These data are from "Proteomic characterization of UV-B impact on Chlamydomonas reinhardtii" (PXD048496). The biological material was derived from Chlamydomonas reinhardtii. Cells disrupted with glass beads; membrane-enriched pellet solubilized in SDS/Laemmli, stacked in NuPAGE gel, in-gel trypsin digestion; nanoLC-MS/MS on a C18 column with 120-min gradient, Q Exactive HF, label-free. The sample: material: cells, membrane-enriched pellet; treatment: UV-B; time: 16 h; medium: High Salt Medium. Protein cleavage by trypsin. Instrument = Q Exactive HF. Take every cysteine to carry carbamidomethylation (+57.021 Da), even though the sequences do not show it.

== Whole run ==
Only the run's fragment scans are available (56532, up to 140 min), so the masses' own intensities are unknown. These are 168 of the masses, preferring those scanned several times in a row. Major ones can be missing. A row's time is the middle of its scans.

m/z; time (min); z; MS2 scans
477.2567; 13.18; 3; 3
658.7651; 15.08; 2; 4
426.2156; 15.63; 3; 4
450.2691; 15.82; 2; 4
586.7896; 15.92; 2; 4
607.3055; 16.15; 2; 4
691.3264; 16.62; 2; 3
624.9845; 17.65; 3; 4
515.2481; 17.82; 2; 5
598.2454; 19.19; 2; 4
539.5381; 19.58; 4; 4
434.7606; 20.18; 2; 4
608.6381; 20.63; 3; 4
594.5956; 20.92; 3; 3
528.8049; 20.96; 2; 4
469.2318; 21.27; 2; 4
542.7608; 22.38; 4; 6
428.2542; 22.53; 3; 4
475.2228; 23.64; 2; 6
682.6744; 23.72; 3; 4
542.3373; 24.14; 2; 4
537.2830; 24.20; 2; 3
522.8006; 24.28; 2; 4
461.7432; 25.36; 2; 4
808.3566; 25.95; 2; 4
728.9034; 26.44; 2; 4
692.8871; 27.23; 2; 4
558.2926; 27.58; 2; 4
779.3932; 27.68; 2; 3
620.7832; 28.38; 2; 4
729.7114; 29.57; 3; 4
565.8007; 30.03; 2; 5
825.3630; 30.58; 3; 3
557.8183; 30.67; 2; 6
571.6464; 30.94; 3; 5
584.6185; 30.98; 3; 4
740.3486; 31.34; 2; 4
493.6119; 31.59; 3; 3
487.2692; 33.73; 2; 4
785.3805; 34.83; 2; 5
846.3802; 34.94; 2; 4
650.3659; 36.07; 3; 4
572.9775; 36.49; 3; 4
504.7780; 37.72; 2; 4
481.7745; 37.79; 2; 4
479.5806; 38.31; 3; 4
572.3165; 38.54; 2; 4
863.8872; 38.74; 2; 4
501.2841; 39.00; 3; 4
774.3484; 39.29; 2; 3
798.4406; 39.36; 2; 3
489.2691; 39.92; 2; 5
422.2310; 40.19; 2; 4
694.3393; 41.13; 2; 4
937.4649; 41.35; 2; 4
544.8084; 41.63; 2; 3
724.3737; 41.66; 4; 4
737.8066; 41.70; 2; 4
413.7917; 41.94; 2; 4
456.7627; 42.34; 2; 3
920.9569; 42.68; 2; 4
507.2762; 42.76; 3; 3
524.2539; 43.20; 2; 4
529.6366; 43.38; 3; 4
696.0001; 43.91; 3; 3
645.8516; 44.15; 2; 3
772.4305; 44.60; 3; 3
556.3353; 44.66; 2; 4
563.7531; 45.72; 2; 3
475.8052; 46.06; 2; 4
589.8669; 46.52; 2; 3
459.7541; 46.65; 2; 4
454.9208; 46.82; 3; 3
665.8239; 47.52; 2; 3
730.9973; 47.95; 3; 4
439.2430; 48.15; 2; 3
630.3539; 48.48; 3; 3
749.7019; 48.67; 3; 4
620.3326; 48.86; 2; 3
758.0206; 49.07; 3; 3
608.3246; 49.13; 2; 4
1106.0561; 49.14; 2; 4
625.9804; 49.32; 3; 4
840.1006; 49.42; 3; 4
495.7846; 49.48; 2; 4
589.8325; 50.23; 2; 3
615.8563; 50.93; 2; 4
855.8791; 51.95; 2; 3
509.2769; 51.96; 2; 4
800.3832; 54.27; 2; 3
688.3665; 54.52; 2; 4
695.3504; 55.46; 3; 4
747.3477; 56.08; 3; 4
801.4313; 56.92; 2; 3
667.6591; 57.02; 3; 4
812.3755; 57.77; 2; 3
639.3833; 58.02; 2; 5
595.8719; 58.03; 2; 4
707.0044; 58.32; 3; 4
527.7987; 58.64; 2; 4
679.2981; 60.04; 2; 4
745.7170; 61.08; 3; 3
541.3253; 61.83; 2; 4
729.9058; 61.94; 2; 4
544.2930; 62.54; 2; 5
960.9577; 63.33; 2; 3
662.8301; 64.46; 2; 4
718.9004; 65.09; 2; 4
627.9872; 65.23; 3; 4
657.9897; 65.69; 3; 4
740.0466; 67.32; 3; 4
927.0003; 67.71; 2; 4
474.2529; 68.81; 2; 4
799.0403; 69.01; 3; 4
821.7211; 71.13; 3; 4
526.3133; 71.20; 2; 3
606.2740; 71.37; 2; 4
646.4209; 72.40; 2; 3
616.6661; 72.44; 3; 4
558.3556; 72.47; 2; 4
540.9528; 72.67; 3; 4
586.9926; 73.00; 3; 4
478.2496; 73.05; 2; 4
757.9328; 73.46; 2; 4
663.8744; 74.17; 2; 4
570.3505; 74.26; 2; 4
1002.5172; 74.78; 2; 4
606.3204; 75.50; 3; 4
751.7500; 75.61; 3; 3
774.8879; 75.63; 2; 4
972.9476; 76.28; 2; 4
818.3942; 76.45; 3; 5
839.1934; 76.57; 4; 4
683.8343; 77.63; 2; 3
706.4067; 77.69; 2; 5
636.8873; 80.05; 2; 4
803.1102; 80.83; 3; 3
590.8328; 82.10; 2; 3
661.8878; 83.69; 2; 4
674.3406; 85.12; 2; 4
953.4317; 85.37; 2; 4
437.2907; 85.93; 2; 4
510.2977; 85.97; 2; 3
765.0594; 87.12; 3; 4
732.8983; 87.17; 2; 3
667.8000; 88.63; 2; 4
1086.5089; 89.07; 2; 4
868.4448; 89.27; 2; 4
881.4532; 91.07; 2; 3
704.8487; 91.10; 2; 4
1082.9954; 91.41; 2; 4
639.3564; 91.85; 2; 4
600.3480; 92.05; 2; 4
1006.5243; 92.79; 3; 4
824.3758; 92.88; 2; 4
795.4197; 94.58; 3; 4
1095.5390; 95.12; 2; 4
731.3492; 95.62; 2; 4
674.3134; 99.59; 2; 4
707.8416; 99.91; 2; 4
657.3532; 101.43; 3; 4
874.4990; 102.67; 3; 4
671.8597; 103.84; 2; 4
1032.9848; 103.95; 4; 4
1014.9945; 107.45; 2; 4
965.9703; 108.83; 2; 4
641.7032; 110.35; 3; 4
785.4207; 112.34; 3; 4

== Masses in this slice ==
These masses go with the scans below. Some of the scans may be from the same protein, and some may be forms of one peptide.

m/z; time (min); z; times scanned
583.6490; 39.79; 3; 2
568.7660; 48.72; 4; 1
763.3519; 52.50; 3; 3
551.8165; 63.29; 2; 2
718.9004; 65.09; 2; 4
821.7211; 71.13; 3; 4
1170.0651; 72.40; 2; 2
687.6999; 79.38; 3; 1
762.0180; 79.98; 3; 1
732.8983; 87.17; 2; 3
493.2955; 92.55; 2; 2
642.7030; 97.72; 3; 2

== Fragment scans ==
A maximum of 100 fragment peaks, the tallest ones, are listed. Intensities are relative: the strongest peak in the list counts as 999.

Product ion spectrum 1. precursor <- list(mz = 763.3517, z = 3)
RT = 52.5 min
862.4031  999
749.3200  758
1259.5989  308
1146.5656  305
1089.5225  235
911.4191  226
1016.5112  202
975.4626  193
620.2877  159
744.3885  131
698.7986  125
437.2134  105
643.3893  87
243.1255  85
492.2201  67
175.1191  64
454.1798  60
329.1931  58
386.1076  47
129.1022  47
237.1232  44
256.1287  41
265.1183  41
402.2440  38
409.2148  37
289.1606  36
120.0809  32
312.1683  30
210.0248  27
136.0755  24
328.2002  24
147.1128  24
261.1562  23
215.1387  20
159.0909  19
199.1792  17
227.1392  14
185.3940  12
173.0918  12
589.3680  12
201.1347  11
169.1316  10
Suggested sequence: DALHPTEFCQNLLEQM(diox)GPR [0.90]
Identified fragments:
- y1, 175.1191
- y3, 329.1931
- y4, 492.2201
- y5, 620.2877
- y6, 749.3200
- y7, 862.4031
- y9, 1089.5225
- b4, 437.2134
- b8, 911.4191
- y3-NH3, 312.1683
- a4, 409.2148
- immonium F, 120.0809

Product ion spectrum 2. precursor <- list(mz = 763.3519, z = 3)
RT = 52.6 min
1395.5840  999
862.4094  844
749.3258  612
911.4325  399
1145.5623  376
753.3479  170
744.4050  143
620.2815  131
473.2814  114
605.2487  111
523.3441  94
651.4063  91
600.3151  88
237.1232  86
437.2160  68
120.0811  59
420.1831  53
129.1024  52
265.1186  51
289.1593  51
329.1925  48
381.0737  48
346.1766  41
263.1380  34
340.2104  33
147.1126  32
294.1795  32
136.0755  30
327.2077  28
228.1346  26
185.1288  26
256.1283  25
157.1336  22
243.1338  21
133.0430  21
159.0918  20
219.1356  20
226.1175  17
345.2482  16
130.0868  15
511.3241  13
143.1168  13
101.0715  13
Suggested sequence: DALHPTEFCQNLLEQM(diox)GPR [0.40]
Identified fragments:
- y3, 329.1925
- y5, 620.2815
- y6, 749.3258
- y7, 862.4094
- b4, 437.2160
- b8, 911.4325
- int AL-CO, 157.1336
- int AL, 185.1288
- int NL, 228.1346
- int LE, 243.1338
- immonium Q, 101.0715
- immonium F, 120.0811
- immonium C(cam), 133.0430

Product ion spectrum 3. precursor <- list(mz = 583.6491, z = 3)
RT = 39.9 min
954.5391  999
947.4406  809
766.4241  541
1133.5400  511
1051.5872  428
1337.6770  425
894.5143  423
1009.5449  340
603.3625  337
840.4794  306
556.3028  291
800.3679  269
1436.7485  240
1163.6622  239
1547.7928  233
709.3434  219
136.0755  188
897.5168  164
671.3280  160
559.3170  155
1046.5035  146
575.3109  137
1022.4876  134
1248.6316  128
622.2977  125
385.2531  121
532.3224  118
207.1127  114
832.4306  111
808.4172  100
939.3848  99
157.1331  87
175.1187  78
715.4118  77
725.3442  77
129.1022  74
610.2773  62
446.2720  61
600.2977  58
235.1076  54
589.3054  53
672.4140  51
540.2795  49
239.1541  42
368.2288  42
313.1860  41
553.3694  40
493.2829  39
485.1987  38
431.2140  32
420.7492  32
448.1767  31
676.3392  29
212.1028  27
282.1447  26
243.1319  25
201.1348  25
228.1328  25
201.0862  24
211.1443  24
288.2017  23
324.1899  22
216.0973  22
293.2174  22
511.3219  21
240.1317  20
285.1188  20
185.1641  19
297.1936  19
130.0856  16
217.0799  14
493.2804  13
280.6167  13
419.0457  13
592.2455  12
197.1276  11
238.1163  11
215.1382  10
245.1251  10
Suggested sequence: ALQVAEQDKYAFPLR [0.99]
Identified fragments:
- y1, 175.1187
- y2, 288.2017
- y3, 385.2531
- y4, 532.3224
- y5, 603.3625
- y6, 766.4241
- y7, 894.5143
- y8, 1009.5449
- y11, 1337.6770
- y12, 1436.7485
- b3, 313.1860
- y3-NH3, 368.2288
- y10-H2O, 1248.6316
- y13-NH3, 1547.7928
- b11-H2O^2, 600.2977
- a2, 157.1331
- immonium Y, 136.0755

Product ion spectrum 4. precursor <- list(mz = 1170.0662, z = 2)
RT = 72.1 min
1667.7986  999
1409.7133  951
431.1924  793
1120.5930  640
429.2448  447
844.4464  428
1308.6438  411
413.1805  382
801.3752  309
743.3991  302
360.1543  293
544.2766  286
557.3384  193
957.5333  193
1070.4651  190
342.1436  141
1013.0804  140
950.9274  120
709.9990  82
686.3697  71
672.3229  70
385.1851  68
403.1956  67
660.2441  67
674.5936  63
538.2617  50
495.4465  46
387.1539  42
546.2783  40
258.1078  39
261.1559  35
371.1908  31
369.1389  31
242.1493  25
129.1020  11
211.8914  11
Suggested sequence: (pyro)-QFTALQEETGMYITGEKPANK [0.99]
Identified fragments:
- y2, 261.1559
- y4, 429.2448
- y5, 557.3384
- y6, 686.3697
- y7, 743.3991
- y8, 844.4464
- y9, 957.5333
- y10, 1120.5930
- y12, 1308.6438
- y13, 1409.7133
- y15, 1667.7986
- b3, 360.1543
- b4, 431.1924
- b5, 544.2766
- b6, 672.3229
- b7, 801.3752
- y1-H2O, 129.1020
- b3-H2O, 342.1436
- b4-H2O, 413.1805
- b10-H2O, 1070.4651
- a4, 403.1956
- int LQ, 242.1493
- int QE, 258.1078
- int LQE, 371.1908

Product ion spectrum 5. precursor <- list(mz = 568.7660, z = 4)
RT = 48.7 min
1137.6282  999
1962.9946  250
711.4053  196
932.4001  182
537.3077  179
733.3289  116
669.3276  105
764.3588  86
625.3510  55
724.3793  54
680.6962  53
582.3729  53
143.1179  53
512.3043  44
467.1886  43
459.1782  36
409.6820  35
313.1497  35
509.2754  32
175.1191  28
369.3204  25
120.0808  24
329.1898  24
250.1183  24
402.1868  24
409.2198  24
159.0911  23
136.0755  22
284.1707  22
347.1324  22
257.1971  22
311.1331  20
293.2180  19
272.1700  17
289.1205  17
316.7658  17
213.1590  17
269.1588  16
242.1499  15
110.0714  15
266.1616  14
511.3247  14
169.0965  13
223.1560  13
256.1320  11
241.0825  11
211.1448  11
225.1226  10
Against scan 1, this peptide measures about 16.00 Da lighter. Recurring here: that scan's y1 and y3. Moved by the same mass: scan 1's y6 to 733.3289.
Suggested sequence: DALHPTEFCQNLLEQM(ox)GPR [0.90]
Identified fragments:
- y1, 175.1191
- y2, 272.1700
- y3, 329.1898
- y6, 733.3289
- b7, 764.3588
- y6-CH4SO, 669.3276
- immonium H, 110.0714
- immonium F, 120.0808

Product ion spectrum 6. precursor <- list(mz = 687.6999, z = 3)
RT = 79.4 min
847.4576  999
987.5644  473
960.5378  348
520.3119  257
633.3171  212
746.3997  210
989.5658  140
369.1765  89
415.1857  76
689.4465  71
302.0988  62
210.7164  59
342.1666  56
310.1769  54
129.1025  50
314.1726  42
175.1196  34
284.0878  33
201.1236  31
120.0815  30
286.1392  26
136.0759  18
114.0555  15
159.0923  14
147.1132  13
Suggested sequence: (ac)-ADLEGALSFKPSPSVPLYK [0.90]
Identified fragments:
- y1, 147.1132
- y2, 310.1769
- y4, 520.3119
- b1, 114.0555
- b3, 342.1666
- y1-H2O, 129.1025
- a3, 314.1726
- int PSPS, 369.1765
- immonium F, 120.0815
- immonium Y, 136.0759
Probable second peptide in the scan: EGDILTLLESER, 2+, precursor 687.86. Ions: y1 175.1196, b3 302.0988, b4 415.1857, y5 633.3171, y7 847.4576, y8 960.5378

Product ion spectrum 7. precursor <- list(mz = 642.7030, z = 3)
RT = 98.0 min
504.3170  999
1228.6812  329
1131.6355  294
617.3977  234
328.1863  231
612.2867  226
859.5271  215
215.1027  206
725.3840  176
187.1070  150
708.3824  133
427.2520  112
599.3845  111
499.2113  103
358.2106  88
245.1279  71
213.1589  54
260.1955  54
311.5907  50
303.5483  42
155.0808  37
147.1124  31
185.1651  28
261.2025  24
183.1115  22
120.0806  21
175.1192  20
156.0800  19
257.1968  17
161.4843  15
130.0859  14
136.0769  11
Suggested sequence: DVLVVTAPGSGAEIIPFLK [0.99]
Identified fragments:
- y1, 147.1124
- y2, 260.1955
- y4, 504.3170
- y5, 617.3977
- y7, 859.5271
- y11, 1131.6355
- y12, 1228.6812
- b2, 215.1027
- b3, 328.1863
- b4, 427.2520
- y1-NH3, 130.0859
- a2, 187.1070
- int PG, 155.0808
- int VL-CO, 185.1651
- int VL, 213.1589
- int PF, 245.1279
- int IPF, 358.2106
- int PGSGAE, 499.2113
- immonium F, 120.0806

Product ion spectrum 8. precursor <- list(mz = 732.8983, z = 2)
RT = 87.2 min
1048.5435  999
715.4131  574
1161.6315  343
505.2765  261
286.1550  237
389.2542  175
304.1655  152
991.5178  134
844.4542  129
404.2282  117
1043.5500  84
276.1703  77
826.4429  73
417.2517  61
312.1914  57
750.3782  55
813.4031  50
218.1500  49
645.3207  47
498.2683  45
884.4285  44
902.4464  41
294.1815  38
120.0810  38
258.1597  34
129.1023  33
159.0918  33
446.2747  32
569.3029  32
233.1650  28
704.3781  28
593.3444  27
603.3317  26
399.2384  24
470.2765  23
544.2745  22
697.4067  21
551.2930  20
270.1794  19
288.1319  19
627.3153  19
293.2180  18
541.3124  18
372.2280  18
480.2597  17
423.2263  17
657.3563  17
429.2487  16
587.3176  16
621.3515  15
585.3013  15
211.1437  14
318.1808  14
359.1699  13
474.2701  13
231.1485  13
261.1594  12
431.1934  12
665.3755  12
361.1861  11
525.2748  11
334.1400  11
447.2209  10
Suggested sequence: (fo)-KFLGFEPITWAK [0.60]; or K(fo)FLGFEPITWAK [0.25]
Positional isomers that this scan does not fully resolve.
Identified fragments for the first candidate:
- y2, 218.1500
- y3, 404.2282
- y4, 505.2765
- y6, 715.4131
- y7, 844.4542
- y8, 991.5178
- y9, 1048.5435
- y10, 1161.6315
- b2, 304.1655
- b3, 417.2517
- b4, 474.2701
- b6, 750.3782
- y6-H2O, 697.4067
- y7-H2O, 826.4429
- b2-H2O, 286.1550
- b3-H2O, 399.2384
- b5-H2O, 603.3317
- b9-H2O, 1043.5500
- a1, 129.1023
- a2, 276.1703
- a3, 389.2542
- a4, 446.2747
- int PI, 211.1437
- int FL-CO, 233.1650
- int FL, 261.1594
- int TW, 288.1319
- int PIT-H2O, 294.1815
- int PIT, 312.1914
- int FLG, 318.1808
- int GFE, 334.1400
- int TWA, 359.1699
- int GFEP, 431.1934
- int LGFE, 447.2209
- int PITW, 498.2683
- immonium F, 120.0810
- immonium W, 159.0918

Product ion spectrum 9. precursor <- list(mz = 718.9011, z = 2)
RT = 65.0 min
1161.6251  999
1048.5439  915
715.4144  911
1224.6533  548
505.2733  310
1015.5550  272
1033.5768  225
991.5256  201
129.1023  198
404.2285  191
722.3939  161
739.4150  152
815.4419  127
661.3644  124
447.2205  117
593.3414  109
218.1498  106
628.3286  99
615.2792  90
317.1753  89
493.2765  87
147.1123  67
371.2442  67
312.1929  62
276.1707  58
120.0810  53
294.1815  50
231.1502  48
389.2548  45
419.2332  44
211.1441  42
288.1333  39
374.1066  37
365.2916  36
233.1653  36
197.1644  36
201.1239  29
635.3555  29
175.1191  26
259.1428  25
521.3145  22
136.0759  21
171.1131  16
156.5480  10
Suggested sequence: KFLGFEPITWAK [0.99]
Identified fragments:
- y1, 147.1123
- y2, 218.1498
- y3, 404.2285
- y4, 505.2733
- y6, 715.4144
- y8, 991.5256
- y9, 1048.5439
- y10, 1161.6251
- b2, 276.1707
- b3, 389.2548
- b5, 593.3414
- b6, 722.3939
- b9, 1033.5768
- y1-H2O, 129.1023
- y2-NH3, 201.1239
- b2-NH3, 259.1428
- b3-H2O, 371.2442
- b9-H2O, 1015.5550
- int LG, 171.1131
- int PI, 211.1441
- int TW, 288.1333
- int PIT-H2O, 294.1815
- int PIT, 312.1929
- int LGFE, 447.2205
- immonium F, 120.0810

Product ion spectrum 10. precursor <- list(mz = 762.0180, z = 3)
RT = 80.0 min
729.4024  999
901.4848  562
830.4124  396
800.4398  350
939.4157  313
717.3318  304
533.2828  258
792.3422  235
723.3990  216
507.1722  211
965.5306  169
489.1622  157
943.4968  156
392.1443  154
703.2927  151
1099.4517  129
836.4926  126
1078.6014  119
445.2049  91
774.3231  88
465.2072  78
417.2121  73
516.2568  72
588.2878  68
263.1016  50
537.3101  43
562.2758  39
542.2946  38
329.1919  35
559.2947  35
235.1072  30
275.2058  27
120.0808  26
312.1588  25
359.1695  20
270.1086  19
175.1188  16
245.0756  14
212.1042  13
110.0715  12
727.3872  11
Suggested sequence: (fo)-DALHPTEFCQNLLEQMGPR [0.70]
Identified fragments:
- y1, 175.1188
- y3, 329.1919
- y5, 588.2878
- y6, 717.3318
- y6^2, 359.1695
- y7, 830.4124
- y8, 943.4968
- b4, 465.2072
- b7, 792.3422
- b8, 939.4157
- b9, 1099.4517
- immonium H, 110.0715
- immonium F, 120.0808

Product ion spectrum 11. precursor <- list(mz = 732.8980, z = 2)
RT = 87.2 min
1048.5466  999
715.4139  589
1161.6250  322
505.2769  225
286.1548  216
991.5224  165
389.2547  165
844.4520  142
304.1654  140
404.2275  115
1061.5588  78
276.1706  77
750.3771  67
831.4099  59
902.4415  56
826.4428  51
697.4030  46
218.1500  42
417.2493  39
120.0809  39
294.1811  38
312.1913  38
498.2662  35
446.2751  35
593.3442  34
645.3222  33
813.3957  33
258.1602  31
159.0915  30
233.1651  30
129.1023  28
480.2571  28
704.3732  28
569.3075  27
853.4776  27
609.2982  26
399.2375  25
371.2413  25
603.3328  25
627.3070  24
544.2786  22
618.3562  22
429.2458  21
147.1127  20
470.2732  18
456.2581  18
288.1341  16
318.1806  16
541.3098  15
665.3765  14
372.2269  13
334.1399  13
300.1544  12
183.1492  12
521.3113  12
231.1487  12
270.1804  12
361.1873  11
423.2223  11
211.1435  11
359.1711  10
Relative to scan 9, the neutral mass is about 27.99 Da heavier. Recurring here: scan 9's y1, y2, y3, y4, y6, y8, y9 and y10. Shifted by that mass: scan 9's b2 to 304.1654, b3 to 417.2493, b6 to 750.3771, b9 to 1061.5588.
Suggested sequence: (fo)-KFLGFEPITWAK [0.80]; or K(fo)FLGFEPITWAK [0.10]
Positional isomers that this scan does not fully resolve.
Identified fragments for the first candidate:
- y1, 147.1127
- y2, 218.1500
- y3, 404.2275
- y4, 505.2769
- y5, 618.3562
- y6, 715.4139
- y7, 844.4520
- y8, 991.5224
- y9, 1048.5466
- y10, 1161.6250
- b2, 304.1654
- b3, 417.2493
- b6, 750.3771
- b9, 1061.5588
- y6-H2O, 697.4030
- y7-H2O, 826.4428
- b2-H2O, 286.1548
- b3-H2O, 399.2375
- b4-H2O, 456.2581
- b5-H2O, 603.3328
- a1, 129.1023
- a2, 276.1706
- a3, 389.2547
- int PI-CO, 183.1492
- int PI, 211.1435
- int TW, 288.1341
- int PIT-H2O, 294.1811
- int PIT, 312.1913
- int FLG, 318.1806
- int GFE, 334.1399
- int TWA, 359.1711
- int PITWA, 569.3075
- immonium F, 120.0809
- immonium W, 159.0915

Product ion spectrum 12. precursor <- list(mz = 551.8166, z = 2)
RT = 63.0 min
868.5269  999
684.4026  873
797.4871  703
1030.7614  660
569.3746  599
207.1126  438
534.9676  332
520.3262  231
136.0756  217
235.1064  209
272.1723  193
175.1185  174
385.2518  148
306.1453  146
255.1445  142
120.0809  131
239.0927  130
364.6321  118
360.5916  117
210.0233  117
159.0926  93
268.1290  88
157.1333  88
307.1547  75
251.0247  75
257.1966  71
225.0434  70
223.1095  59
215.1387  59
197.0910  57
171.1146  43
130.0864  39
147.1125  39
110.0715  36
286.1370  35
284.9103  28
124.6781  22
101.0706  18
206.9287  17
Suggested sequence: AYALDALLPR [0.99]
Identified fragments:
- y1, 175.1185
- y2, 272.1723
- y3, 385.2518
- y5, 569.3746
- y6, 684.4026
- y7, 797.4871
- y8, 868.5269
- b2, 235.1064
- b3, 306.1453
- y2-NH3, 255.1445
- a2, 207.1126
- immonium Y, 136.0756

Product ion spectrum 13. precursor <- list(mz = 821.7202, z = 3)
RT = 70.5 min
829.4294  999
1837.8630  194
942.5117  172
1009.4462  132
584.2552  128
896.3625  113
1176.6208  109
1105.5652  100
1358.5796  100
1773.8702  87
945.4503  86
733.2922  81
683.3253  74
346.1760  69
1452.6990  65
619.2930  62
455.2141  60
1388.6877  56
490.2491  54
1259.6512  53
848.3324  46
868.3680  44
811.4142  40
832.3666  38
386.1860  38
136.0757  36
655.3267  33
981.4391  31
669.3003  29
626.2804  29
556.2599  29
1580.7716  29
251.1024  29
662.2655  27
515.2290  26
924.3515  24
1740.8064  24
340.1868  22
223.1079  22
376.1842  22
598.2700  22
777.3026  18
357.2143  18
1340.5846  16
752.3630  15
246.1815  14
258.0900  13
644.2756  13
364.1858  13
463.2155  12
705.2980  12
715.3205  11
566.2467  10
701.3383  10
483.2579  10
Suggested sequence: YSLFDPCKEM(ox)AYIPLEDEVK [0.99]
Identified fragments:
- y2, 246.1815
- y4, 490.2491
- y5, 619.2930
- y7, 829.4294
- y8, 942.5117
- y9, 1105.5652
- y10, 1176.6208
- y12, 1452.6990
- y13, 1580.7716
- y14, 1740.8064
- y15, 1837.8630
- b2, 251.1024
- b3, 364.1858
- b5, 626.2804
- b10^2, 644.2756
- b11, 1358.5796
- y3-H2O, 357.2143
- y7-H2O, 811.4142
- y11-CH4SO, 1259.6512
- y12-CH4SO, 1388.6877
- y15-CH4SO, 1773.8702
- b3-H2O, 346.1760
- b11-H2O, 1340.5846
- a2, 223.1079
- int PC, 258.0900
- int PLE, 340.1868
- int LFD, 376.1842
- int PCK, 386.1860
- int PLED, 455.2141
- int SLFD, 463.2155
- int PCKE, 515.2290
- int PLEDE, 584.2552
- int PCKEM(ox), 662.2655
- int PLEDEV, 683.3253
- immonium Y, 136.0757

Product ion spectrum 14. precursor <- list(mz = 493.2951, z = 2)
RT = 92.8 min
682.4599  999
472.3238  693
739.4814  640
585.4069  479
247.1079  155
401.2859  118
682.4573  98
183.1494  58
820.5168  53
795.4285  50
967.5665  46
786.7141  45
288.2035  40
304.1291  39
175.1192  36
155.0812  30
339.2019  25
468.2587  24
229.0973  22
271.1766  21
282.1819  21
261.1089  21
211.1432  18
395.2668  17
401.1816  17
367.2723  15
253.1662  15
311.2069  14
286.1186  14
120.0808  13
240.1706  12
Suggested sequence: (fo)-FAGPIAILR [0.80]
Identified fragments:
- y1, 175.1192
- y2, 288.2035
- y3, 401.2859
- y4, 472.3238
- y5, 585.4069
- y6, 682.4599
- y7, 739.4814
- b2, 247.1079
- b3, 304.1291
- b4, 401.1816
- y2-NH3, 271.1766
- b2-H2O, 229.0973
- b3-H2O, 286.1186
- int GP, 155.0812
- int PI-CO, 183.1494
- int PI, 211.1432
- int PIA, 282.1819
- int AGPI, 339.2019
- int PIAI, 395.2668
- immonium F, 120.0808

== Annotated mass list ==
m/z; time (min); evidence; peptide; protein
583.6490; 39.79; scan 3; ALQVAEQDKYAFPLR; Galactokinase (A0A2K3CR25)
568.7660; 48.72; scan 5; DALHPTEFCQNLLEQM(ox)GPR; ADP,ATP carrier protein (A8JID6)
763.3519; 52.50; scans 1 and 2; DALHPTEFCQNLLEQM(diox)GPR; ADP,ATP carrier protein (A8JID6)
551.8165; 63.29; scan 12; AYALDALLPR; Uncharacterized protein (A0A2K3E3X9)
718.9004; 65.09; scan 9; KFLGFEPITWAK; ADP,ATP carrier protein (A8JID6)
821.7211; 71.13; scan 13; YSLFDPCKEM(ox)AYIPLEDEVK; ADP,ATP carrier protein (A8JID6)
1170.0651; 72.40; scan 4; (pyro)-QFTALQEETGMYITGEKPANK; ADP,ATP carrier protein (A8JID6)
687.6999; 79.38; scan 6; (ac)-ADLEGALSFKPSPSVPLYK; Galactokinase (A0A2K3CR25)
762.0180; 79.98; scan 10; (fo)-DALHPTEFCQNLLEQMGPR (uncertain); ADP,ATP carrier protein (A8JID6), if the peptide is right
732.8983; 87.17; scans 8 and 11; (fo)-KFLGFEPITWAK (site uncertain); ADP,ATP carrier protein (A8JID6)
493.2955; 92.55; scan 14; (fo)-FAGPIAILR (uncertain); ADP,ATP carrier protein (A8JID6), if the peptide is right
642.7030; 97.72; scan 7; DVLVVTAPGSGAEIIPFLK; ADP,ATP carrier protein (A8JID6)

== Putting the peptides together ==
- Scans 1, 4, 5, 7, 8, 9, 11 and 13: 5 peptides of ADP,ATP carrier protein (CHLRE_08g358526v5, A8JID6). These scans cover residues 79-90, 113-131, 182-200, 472-491 and 552-572 of its 577 residues. Scans 2, 10 and 14 may belong here too.
- Scans 3 and 6: 2 peptides of Galactokinase (CHLRE_17g732300v5, A0A2K3CR25). These scans cover residues 2-20 and 362-376 of its 518 residues.